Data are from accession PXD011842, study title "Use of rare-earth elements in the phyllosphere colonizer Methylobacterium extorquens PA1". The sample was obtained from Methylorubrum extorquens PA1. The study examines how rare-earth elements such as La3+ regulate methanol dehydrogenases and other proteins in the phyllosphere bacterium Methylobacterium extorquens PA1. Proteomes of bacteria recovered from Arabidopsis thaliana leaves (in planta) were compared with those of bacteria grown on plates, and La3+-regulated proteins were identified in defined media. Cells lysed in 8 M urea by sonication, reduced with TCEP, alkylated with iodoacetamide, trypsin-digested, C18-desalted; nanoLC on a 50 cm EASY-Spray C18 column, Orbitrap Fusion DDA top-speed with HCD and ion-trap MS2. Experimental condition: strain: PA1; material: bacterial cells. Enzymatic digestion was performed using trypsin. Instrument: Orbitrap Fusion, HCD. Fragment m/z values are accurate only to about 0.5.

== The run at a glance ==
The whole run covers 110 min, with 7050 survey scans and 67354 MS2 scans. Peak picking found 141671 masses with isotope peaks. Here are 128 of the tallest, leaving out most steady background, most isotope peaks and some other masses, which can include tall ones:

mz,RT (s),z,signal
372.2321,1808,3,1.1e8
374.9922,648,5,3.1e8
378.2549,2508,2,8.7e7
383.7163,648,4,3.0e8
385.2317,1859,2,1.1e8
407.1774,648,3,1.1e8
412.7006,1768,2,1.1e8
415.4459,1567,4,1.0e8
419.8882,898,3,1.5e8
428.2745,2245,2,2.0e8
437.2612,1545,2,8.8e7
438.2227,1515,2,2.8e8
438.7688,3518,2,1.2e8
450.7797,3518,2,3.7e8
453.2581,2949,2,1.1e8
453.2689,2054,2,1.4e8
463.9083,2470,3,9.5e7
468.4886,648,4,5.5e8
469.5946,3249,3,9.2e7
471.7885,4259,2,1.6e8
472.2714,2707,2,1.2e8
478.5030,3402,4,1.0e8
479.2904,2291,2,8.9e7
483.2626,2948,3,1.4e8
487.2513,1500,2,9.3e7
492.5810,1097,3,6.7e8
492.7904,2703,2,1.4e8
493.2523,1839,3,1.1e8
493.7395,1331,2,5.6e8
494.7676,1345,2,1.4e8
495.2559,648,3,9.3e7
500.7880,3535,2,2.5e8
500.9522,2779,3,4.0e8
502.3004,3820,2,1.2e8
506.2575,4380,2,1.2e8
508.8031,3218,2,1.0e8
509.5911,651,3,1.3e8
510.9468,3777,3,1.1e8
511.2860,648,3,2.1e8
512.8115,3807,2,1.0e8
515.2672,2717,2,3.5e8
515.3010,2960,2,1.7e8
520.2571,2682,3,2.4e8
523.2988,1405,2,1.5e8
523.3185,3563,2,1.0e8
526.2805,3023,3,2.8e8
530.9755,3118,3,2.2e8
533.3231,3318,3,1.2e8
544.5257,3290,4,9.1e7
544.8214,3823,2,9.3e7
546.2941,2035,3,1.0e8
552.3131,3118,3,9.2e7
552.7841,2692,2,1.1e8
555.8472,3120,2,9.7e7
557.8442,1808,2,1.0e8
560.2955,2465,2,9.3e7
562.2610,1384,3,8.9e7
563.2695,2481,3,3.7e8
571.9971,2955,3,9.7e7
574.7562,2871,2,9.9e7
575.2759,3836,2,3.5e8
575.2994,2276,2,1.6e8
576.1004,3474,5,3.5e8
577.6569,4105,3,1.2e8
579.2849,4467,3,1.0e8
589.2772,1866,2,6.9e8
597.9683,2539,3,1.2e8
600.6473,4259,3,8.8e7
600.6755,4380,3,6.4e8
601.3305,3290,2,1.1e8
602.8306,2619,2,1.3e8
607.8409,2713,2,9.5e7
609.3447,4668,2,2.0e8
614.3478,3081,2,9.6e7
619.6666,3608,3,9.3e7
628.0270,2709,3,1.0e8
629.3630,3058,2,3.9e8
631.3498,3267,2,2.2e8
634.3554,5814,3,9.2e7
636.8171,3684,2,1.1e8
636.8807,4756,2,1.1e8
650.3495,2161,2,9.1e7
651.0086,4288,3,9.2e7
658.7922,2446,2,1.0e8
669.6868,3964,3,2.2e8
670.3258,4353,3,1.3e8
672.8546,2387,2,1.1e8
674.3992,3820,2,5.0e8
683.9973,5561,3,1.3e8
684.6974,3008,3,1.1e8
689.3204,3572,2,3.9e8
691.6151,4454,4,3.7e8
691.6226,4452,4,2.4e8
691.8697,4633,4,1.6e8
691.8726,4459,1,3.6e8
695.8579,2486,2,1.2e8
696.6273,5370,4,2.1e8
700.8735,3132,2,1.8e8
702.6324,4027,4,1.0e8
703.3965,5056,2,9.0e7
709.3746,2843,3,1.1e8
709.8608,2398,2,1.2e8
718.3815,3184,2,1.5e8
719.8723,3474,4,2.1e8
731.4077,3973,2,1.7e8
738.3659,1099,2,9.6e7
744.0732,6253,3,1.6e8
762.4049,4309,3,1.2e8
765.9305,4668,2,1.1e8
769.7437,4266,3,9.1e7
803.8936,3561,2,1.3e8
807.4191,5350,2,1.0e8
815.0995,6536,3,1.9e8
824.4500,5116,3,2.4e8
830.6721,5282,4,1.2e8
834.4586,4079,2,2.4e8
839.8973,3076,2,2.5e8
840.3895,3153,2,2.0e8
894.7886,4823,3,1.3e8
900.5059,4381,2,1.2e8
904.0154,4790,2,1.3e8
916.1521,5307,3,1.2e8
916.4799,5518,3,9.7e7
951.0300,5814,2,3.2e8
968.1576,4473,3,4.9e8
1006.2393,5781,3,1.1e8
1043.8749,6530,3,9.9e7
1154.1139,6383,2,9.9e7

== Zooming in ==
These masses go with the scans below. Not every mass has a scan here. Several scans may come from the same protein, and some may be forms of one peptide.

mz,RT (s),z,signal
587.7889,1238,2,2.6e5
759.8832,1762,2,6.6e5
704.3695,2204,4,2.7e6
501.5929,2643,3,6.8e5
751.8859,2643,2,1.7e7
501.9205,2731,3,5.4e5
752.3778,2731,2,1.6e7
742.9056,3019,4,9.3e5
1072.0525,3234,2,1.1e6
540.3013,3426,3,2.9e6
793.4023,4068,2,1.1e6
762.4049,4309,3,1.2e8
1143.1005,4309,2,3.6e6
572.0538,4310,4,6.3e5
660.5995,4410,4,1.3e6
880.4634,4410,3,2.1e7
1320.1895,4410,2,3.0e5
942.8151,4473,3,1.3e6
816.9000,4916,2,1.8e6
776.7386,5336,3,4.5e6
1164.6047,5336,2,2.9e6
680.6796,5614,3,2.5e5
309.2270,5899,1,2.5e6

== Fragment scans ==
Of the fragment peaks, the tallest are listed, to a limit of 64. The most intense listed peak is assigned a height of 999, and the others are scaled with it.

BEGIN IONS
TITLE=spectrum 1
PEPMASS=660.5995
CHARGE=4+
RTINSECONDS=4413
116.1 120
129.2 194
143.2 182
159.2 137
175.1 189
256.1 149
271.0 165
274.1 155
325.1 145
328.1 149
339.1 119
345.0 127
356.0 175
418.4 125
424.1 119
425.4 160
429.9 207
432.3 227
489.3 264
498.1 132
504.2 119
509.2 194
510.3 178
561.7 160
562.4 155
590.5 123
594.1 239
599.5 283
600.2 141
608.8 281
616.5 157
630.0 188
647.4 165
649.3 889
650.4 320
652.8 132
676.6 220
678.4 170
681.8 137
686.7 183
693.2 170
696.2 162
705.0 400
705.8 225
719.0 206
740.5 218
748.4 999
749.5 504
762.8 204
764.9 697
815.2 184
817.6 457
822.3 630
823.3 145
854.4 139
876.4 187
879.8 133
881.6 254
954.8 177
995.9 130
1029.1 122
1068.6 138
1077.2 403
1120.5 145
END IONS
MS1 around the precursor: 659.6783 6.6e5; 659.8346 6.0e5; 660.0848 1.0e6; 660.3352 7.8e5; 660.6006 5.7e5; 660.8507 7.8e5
Interpretation: QAAIAAGIPEKATAWGLNQVC[Carbamidomethyl]GSGLR - 99%
Fragment ions: imm W at 159.2, y1 at 175.1, y4 at 432.3, y5 at 489.3, b14^2 at 647.4, y6 at 649.3, y6 isotope at 650.4, b8-H2O at 678.4, b15^2 at 740.5, y7 at 748.4, y7 isotope at 749.5, y8 at 876.4, y19^2 at 1029.1

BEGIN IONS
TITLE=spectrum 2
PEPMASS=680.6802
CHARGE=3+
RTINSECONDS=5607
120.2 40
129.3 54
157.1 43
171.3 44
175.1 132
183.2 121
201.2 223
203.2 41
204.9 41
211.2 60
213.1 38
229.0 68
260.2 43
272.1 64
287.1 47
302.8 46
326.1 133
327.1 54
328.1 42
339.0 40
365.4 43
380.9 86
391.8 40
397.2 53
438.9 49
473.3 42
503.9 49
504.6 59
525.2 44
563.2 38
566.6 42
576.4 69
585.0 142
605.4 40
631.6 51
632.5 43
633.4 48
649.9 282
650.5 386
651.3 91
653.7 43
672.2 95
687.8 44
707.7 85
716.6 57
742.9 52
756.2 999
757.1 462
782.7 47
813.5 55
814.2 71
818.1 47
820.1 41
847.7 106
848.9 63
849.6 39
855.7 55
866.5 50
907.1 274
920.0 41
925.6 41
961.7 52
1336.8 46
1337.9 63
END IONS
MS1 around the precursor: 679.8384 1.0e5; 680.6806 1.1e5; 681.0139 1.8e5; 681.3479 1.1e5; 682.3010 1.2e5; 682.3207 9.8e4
Interpretation: LGRSDWLPEDAAGAAQVQR - 55%
Fragment ions: y1-H2O at 157.1, b2 at 171.3, y1 at 175.1, y7^2 at 365.4, b4-NH3 at 397.2, b10^2 at 585.0, y6 at 672.2, y14^2 or b15^2 at 756.2, b16^2 at 820.1, b8 at 925.6

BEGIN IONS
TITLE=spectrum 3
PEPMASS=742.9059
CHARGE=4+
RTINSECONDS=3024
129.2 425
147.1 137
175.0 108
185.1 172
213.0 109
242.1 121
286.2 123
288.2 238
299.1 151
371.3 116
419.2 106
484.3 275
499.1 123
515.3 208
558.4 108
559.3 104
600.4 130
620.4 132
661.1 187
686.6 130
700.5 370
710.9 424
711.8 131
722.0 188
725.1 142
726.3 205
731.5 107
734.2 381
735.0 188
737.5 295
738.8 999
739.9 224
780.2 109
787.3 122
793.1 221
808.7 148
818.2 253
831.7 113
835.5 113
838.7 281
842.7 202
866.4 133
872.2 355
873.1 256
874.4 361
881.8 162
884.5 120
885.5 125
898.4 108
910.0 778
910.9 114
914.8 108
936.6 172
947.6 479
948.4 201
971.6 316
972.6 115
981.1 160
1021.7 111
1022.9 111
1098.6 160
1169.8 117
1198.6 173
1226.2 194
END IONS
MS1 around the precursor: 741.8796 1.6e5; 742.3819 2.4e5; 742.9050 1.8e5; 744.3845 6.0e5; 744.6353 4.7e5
Interpretation: no peptide assigned

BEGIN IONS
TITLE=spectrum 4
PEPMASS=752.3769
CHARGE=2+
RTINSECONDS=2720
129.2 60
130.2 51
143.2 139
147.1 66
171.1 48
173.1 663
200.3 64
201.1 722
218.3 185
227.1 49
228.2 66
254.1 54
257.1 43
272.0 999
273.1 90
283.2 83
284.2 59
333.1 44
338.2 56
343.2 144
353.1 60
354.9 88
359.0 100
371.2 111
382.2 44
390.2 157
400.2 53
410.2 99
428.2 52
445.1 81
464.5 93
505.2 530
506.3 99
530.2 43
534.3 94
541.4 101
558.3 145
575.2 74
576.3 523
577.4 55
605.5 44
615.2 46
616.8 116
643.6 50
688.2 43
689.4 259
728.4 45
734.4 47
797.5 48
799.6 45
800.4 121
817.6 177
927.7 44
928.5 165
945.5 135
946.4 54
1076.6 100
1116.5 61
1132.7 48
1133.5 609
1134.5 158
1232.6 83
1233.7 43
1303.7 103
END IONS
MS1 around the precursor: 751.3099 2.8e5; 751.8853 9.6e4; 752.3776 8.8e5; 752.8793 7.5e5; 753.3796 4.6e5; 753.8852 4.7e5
Interpretation: TVAVGMQQIAN[Deamidated]GDAK - 99%
Fragment ions: y1-H2O at 129.2, y1 at 147.1, a2 at 173.1, b2 at 201.1, y2 at 218.3, b3-H2O at 254.1, b3 at 272.0, y3 at 333.1, a4 at 343.2, b4-H2O at 353.1, b4 at 371.2, y4 at 390.2, b5-H2O at 410.2, b5 at 428.2, y9-H2O^2 at 464.5, y5 at 505.2, y5 isotope at 506.3, b6-H2O at 541.4, y6-H2O or y11-H2O^2 at 558.3, y6 at 576.3, y6 isotope at 577.4, y12^2 at 616.8, y7 at 689.4, b8-H2O at 797.5, y8-H2O at 799.6, y8-NH3 at 800.4, y8 at 817.6, y9-H2O at 927.7, b9 at 928.5, y9 at 945.5, y9 isotope at 946.4, y10 at 1076.6, y11-NH3 at 1116.5, y11 at 1133.5, y11 isotope at 1134.5, y12 at 1232.6, y12 isotope at 1233.7, y13 at 1303.7

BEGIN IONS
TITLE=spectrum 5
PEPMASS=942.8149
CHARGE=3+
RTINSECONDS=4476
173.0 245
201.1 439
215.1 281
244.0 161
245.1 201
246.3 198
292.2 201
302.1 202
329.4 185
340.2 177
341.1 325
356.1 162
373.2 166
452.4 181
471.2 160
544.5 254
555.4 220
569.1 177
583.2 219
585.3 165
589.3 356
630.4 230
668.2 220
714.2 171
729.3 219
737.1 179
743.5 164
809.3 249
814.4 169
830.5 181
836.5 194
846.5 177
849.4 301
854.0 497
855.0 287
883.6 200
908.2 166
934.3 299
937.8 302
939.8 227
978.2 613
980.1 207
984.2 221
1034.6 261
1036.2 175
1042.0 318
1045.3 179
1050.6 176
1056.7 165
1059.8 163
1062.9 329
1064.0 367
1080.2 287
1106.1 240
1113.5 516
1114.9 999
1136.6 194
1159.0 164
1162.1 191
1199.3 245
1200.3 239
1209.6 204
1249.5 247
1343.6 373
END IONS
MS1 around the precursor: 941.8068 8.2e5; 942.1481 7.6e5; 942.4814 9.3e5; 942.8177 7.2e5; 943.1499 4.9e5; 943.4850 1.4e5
Interpretation: unidentified

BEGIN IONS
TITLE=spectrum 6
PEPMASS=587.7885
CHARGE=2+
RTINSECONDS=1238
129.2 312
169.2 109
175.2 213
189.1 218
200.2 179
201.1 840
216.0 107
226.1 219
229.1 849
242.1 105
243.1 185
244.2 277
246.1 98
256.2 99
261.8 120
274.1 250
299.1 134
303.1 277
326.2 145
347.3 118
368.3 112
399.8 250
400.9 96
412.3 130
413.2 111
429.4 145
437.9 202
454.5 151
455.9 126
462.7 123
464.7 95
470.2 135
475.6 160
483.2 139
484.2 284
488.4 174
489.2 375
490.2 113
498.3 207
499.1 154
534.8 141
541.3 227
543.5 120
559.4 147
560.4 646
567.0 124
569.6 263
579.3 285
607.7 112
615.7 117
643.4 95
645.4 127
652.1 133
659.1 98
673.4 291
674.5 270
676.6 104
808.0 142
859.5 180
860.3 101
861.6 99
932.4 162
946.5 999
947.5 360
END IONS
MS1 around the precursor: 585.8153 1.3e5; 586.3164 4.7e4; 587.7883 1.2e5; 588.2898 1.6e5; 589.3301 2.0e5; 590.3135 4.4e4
Interpretation: VESGEIAGEGAR - 99%
Fragment ions: y1 at 175.2, a2 at 201.1, b2 at 229.1, y2 at 246.1, y3 at 303.1, b5-H2O at 484.2, y5 at 489.2, y5 isotope at 490.2, y6 at 560.4, y7 at 673.4, y9 at 859.5, y9 isotope at 860.3, y10 at 946.5, y10 isotope at 947.5

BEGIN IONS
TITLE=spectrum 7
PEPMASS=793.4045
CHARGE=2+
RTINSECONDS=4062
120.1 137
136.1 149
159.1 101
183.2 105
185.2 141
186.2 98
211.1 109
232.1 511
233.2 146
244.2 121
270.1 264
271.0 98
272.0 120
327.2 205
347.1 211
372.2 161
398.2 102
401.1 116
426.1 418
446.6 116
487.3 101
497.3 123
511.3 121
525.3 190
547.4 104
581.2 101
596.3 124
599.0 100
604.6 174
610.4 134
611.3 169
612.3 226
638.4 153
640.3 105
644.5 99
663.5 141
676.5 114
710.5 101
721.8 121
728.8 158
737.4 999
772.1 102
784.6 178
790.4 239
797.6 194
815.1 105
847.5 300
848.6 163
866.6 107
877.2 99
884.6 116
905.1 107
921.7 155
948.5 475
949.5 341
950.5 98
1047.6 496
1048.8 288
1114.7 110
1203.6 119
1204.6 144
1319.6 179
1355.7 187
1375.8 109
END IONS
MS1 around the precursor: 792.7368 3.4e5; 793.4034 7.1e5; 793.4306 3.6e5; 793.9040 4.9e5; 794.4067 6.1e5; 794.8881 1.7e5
Interpretation: no peptide assigned

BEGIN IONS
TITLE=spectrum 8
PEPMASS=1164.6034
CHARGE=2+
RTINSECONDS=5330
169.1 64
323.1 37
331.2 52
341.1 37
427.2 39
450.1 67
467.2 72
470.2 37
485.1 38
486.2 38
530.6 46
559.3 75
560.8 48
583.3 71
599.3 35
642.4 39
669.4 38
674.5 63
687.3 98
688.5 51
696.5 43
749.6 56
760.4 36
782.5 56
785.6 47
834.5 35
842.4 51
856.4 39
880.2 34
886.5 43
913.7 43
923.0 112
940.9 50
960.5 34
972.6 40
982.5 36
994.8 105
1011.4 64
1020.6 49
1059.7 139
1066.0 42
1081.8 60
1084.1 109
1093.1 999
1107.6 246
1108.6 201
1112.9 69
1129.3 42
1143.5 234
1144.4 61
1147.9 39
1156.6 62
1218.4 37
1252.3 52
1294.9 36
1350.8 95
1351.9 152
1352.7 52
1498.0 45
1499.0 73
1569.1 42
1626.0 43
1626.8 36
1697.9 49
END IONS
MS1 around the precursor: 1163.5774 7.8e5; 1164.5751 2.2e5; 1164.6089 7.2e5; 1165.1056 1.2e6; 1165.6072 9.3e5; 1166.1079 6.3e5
Interpretation: [Carbamyl]-TPVGSFAGAFGSVPAHELGATAIK - 35%
Fragment ions: b3-H2O at 323.1, y3 at 331.2, b3 at 341.1, b5-H2O at 467.2, y15^2 at 749.6, b8 at 760.4, y19^2 at 923.0, b10-H2O at 960.5, y21^2 at 994.8, y11 at 1107.6, y11 isotope at 1108.6, y14 at 1350.8, y15 at 1498.0, y17 at 1626.0, y17 isotope at 1626.8

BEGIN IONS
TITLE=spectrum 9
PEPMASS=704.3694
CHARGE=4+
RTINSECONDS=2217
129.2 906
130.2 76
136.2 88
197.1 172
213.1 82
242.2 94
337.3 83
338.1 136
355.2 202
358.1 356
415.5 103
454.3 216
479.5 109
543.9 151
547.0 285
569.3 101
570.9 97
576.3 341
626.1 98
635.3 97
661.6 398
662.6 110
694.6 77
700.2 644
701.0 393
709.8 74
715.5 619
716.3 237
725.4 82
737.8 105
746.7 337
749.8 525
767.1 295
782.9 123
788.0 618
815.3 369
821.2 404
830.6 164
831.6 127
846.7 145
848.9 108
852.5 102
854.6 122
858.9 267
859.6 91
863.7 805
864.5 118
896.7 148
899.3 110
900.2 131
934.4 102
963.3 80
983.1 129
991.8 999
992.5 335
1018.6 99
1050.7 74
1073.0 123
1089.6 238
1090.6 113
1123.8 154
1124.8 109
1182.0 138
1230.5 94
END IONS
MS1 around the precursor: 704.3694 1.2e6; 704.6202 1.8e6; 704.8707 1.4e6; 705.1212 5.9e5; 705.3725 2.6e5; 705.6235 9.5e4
Interpretation: unidentified

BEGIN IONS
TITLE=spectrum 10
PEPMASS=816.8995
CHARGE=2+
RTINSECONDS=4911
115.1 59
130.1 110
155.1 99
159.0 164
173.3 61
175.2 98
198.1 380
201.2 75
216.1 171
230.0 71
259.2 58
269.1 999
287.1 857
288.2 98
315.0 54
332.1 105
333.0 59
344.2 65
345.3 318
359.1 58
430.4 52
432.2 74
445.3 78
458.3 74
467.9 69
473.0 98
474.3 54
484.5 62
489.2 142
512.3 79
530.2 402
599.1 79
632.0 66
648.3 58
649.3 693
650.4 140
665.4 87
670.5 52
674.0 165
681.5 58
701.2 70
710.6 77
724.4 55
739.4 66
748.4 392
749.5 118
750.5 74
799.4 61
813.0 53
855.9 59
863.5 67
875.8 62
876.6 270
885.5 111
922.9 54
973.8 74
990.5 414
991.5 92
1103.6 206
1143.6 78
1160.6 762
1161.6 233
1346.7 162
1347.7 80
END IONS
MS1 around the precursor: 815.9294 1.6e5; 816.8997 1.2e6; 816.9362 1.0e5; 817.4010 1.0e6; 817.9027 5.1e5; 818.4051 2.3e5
Relative to scan 1, the neutral mass is about 1006.58 Da lighter. Shared peaks include that scan's y1, y4, y5, y6, y7 and y8.
Interpretation: [Carbamyl]-ATAWGLNQVC[Carbamidomethyl]GSGLR - 90%
Fragment ions: b1 at 115.1, imm W at 159.0, y1 at 175.2, b2-H2O at 198.1, b2 at 216.1, a3 at 259.2, b3-H2O at 269.1, b3 at 287.1, y2 at 288.2, y3 at 345.3, y4 at 432.2, a4 at 445.3, y5 at 489.2, b5-H2O at 512.3, b5 at 530.2, y6 at 649.3, y6 isotope at 650.4, y12^2 at 674.0, b7-H2O at 739.4, y7 at 748.4, y7 isotope at 749.5, y8 at 876.6, b8 at 885.5, y9 at 990.5, y9 isotope at 991.5, y10 at 1103.6, y11-NH3 at 1143.6, y11 at 1160.6, y11 isotope at 1161.6, y12 at 1346.7, y12 isotope at 1347.7

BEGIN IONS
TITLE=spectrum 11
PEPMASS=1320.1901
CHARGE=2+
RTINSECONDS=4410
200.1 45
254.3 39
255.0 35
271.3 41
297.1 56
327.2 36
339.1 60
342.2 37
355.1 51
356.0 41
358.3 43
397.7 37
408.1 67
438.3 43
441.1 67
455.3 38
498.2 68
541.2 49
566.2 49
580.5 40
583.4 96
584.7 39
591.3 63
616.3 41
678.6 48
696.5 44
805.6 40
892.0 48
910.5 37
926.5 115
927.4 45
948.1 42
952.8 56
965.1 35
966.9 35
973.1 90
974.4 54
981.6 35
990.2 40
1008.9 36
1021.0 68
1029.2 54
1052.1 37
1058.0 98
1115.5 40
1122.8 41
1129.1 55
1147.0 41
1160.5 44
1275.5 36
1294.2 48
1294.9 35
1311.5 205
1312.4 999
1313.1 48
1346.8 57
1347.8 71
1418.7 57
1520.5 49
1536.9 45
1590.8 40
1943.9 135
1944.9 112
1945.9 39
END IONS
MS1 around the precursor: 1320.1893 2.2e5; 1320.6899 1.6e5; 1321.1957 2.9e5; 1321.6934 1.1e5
Against scan 10, this peptide measures about 1006.58 Da heavier. Shared peaks include that scan's y11 and y12. Shifted by that mass: that scan's b5 to 1536.9 (b16 here).
Interpretation: QAAIAAGIPEKATAWGLNQVC[Carbamidomethyl]GSGLR - 90%
Fragment ions: b2 at 200.1, b3-NH3 at 254.3, y3-H2O at 327.2, b5-NH3 at 438.3, b5 at 455.3, b7-NH3 at 566.2, b7 at 583.4, b8-H2O at 678.6, b8 at 696.5, y19^2 at 1029.2, y20^2 at 1058.0, y11 at 1160.5, parent-H2O^2 at 1311.5, y12 at 1346.8, b16 at 1536.9, y18 at 1943.9, y18 isotope at 1944.9

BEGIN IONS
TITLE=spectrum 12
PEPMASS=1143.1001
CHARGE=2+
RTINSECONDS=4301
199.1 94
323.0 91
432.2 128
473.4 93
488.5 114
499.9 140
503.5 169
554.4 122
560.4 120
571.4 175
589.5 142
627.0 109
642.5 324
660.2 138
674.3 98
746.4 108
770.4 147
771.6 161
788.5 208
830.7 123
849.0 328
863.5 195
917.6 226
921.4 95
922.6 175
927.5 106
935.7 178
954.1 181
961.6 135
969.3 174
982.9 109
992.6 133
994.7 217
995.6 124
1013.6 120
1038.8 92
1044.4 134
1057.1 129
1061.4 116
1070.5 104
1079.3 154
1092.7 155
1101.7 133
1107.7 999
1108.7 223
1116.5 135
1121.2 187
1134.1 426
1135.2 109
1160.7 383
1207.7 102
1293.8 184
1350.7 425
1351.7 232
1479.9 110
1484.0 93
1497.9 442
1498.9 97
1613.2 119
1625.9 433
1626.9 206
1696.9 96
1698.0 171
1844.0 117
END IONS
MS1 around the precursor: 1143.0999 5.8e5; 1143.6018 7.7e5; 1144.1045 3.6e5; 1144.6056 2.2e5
Interpretation: TPVGSFAGAFGSVPAHELGATAIK - 99%
Fragment ions: b2 at 199.1, y4 at 432.2, y5 at 503.5, y6 at 560.4, b6-H2O at 571.4, b6 at 589.5, b7-H2O at 642.5, b9-H2O at 770.4, b9 at 788.5, y18^2 at 849.0, b18^2 at 863.5, b10-H2O at 917.6, y9-NH3 or y19^2 at 922.6, b10 at 935.7, b11 or y10-H2O at 992.6, y21^2 at 994.7, b22^2 at 1013.6, y23^2 at 1092.7, y11 at 1107.7, y11 isotope at 1108.7, parent-H2O^2 at 1134.1, b13-H2O at 1160.7, y13 at 1293.8, y14 at 1350.7, y14 isotope at 1351.7, y15-H2O at 1479.9, y15 at 1497.9, y15 isotope at 1498.9, y17 at 1625.9, y17 isotope at 1626.9, y18 at 1696.9, a18 at 1698.0, y19 at 1844.0

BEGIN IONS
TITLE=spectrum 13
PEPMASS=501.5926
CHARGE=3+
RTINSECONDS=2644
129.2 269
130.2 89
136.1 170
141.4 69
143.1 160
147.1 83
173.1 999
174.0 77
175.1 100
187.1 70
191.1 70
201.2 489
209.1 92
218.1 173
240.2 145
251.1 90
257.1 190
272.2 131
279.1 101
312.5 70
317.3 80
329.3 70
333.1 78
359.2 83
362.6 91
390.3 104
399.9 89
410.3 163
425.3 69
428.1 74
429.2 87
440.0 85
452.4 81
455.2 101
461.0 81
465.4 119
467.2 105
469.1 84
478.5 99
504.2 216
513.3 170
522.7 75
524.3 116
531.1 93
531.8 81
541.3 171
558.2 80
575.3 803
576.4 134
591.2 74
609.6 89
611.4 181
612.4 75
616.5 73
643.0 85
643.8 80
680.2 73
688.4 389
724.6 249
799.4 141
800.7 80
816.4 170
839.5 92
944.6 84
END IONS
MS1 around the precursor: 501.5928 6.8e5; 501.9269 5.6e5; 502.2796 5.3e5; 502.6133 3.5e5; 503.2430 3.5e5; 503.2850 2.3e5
Compared with scan 4, the neutral mass is about 0.98 Da lighter. Shared peaks include scan 4's b2, b3, b5, y1, y2, y3, y4 and y12^2.
Interpretation: TVAVGMQQIANGDAK - 99%
Fragment ions: y1 at 147.1, a2 at 173.1, b2 at 201.2, y2 at 218.1, b3 at 272.2, y3 at 333.1, y4 at 390.3, b5 at 428.1, y5 at 504.2, b6-H2O at 541.3, y6 at 575.3, y6 isotope at 576.4, y12^2 at 616.5, y7 at 688.4, y8 at 816.4, y9 at 944.6

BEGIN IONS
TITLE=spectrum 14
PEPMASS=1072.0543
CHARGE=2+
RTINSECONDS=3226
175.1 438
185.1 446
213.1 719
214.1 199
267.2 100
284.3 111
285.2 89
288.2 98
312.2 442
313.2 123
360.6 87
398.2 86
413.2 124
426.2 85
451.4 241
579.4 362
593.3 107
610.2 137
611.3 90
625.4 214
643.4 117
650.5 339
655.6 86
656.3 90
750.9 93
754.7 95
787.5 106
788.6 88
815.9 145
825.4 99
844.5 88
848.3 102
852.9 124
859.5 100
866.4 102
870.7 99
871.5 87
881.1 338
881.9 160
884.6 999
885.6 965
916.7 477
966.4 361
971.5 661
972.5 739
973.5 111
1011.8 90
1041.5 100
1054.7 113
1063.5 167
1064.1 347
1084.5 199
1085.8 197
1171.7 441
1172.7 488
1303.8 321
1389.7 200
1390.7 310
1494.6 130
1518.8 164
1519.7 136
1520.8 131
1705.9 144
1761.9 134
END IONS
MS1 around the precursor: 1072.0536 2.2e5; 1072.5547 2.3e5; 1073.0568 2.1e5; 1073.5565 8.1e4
Interpretation: VIVAGGQESMSLSPHAQYLR - 99%
Fragment ions: y1 at 175.1, a2 at 185.1, b2 at 213.1, a3 at 284.3, y2 at 288.2, b3 at 312.2, y3 at 451.4, y4 at 579.4, b7 at 625.4, y5 at 650.5, y13-H2O^2 at 750.9, y6 at 787.5, y7-H2O at 866.4, y16^2 at 881.1, y7 at 884.6, y17^2 at 916.7, y18^2 at 966.4, y8 at 971.5, b10 at 972.5, b10 isotope at 973.5, b11-H2O at 1041.5, y9 at 1084.5, y10 at 1171.7, b12 at 1172.7, y12 at 1389.7, y13 at 1518.8, y13 isotope at 1519.7

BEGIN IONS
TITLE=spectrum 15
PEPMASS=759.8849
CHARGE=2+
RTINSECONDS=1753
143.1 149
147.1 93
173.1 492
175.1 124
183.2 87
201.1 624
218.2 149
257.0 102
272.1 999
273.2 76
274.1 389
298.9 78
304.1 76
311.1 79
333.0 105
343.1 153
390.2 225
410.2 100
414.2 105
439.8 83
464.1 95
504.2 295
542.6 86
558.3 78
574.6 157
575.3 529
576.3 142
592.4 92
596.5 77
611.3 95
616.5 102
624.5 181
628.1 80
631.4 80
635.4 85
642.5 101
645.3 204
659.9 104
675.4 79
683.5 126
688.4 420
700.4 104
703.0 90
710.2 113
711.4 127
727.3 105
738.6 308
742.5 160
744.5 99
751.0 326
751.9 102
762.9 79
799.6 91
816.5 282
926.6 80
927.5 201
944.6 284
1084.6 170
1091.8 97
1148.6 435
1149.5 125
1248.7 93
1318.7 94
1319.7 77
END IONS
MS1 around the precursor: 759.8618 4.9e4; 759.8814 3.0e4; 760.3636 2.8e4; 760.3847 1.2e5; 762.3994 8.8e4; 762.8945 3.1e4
Against scan 13, this peptide measures about 16.00 Da heavier. The peaks in common include scan 13's b2, b3, y1, y2, y4, y5, y7 and y8. Shifted by that mass, divided by the ion's charge: scan 13's y12^2 to 624.5.
Interpretation: TVAVGM[Oxidation]QQIANGDAK - 99%
Fragment ions: y1 at 147.1, a2 at 173.1, b2-H2O at 183.2, b2 at 201.1, y2 at 218.2, b3 at 272.1, y4 at 390.2, b5-H2O at 410.2, y5 at 504.2, y6 or b6 at 575.3, y12^2 at 624.5, y13^2 at 659.9, a7 at 675.4, y7 at 688.4, parent-H2O^2 at 751.0, y8 at 816.5, b9-NH3 or y9-NH3 at 927.5, b9 or y9 at 944.6, y11 at 1148.6, y11 isotope at 1149.5, y13 at 1318.7, y13 isotope at 1319.7

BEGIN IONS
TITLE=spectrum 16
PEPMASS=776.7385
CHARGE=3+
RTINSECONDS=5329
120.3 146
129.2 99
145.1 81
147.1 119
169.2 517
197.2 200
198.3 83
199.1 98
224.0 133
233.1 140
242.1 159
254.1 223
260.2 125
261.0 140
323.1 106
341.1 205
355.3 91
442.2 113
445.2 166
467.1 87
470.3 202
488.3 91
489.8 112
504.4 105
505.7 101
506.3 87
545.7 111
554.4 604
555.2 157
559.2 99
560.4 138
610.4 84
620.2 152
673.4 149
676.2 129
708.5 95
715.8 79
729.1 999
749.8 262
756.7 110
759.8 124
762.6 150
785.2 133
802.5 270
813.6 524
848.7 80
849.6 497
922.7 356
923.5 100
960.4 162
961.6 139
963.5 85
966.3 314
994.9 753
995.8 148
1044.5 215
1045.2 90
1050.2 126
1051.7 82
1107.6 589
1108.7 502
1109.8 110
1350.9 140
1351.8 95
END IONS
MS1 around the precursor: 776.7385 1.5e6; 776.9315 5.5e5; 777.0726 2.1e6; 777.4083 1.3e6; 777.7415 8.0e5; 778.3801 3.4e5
Compared with scan 12, the neutral mass is about 43.01 Da heavier. The peaks in common include scan 12's y6, y11 and y21^2. Shifted by that mass: that scan's b2 to 242.1.
Interpretation: [Carbamyl]-TPVGSFAGAFGSVPAHELGATAIK - 70%
Fragment ions: y1-H2O at 129.2, b1 at 145.1, y1 at 147.1, b2 at 242.1, y2 at 260.2, b3-H2O at 323.1, b3 at 341.1, b5-H2O at 467.1, y9^2 at 470.3, y11^2 at 554.4, y6 at 560.4, y7 at 673.4, y14^2 at 676.2, y23^3 at 729.1, y15^2 at 749.8, y16^2 at 785.2, y8 at 802.5, y17^2 at 813.6, y19^2 at 922.7, b10-H2O at 960.4, y20^2 at 966.3, y21^2 at 994.9, y22^2 at 1044.5, y11 at 1107.6, y11 isotope at 1108.7

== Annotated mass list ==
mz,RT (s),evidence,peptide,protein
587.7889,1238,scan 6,VESGEIAGEGAR,FAD-dependent pyridine nucleotide-disulphide oxidoreductase (B7KNA7)
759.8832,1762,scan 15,TVAVGM[Oxidation]QQIANGDAK,Beta-ketothiolase (A0AAX3WAP5)
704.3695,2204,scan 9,unassigned,-
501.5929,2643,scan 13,TVAVGMQQIANGDAK,Beta-ketothiolase (A0AAX3WAP5)
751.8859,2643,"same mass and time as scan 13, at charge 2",TVAVGMQQIANGDAK,Beta-ketothiolase (A0AAX3WAP5)
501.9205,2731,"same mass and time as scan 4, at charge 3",TVAVGMQQIAN[Deamidated]GDAK,Beta-ketothiolase (A0AAX3WAP5)
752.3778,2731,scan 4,TVAVGMQQIAN[Deamidated]GDAK,Beta-ketothiolase (A0AAX3WAP5)
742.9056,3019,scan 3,unassigned,-
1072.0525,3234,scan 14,VIVAGGQESMSLSPHAQYLR,Beta-ketothiolase (A0AAX3WAP5)
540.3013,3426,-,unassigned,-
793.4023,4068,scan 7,unassigned,-
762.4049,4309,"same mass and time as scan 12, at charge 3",TPVGSFAGAFGSVPAHELGATAIK,Beta-ketothiolase (A0AAX3WAP5)
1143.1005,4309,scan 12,TPVGSFAGAFGSVPAHELGATAIK,Beta-ketothiolase (A0AAX3WAP5)
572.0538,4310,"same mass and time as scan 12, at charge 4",TPVGSFAGAFGSVPAHELGATAIK,Beta-ketothiolase (A0AAX3WAP5)
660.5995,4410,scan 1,QAAIAAGIPEKATAWGLNQVC[Carbamidomethyl]GSGLR,Beta-ketothiolase (A0AAX3WAP5)
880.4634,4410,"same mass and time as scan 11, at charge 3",QAAIAAGIPEKATAWGLNQVC[Carbamidomethyl]GSGLR,Beta-ketothiolase (A0AAX3WAP5)
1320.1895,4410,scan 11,QAAIAAGIPEKATAWGLNQVC[Carbamidomethyl]GSGLR,Beta-ketothiolase (A0AAX3WAP5)
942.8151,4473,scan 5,unassigned,-
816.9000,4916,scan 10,[Carbamyl]-ATAWGLNQVC[Carbamidomethyl]GSGLR,Beta-ketothiolase (A0AAX3WAP5)
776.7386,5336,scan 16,[Carbamyl]-TPVGSFAGAFGSVPAHELGATAIK (uncertain),"Beta-ketothiolase (A0AAX3WAP5), if the peptide is right"
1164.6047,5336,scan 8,[Carbamyl]-TPVGSFAGAFGSVPAHELGATAIK (only a guess),"Beta-ketothiolase (A0AAX3WAP5), if the peptide is right"
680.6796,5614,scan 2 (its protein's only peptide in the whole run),LGRSDWLPEDAAGAAQVQR (uncertain),"Glutathione S-transferase domain (B7KT97), if the peptide is right (rests on one peptide)"
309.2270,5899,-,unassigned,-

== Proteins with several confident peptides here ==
- Scans 1, 4, 10, 11, 12, 13, 14 and 15: 5 peptides of Beta-ketothiolase (KEC54_19050, A0AAX3WAP5, Methylorubrum extorquens). These scans cover residues 15-38 and 71-131 of its 394 residues. Scans 8 and 16 may belong here too.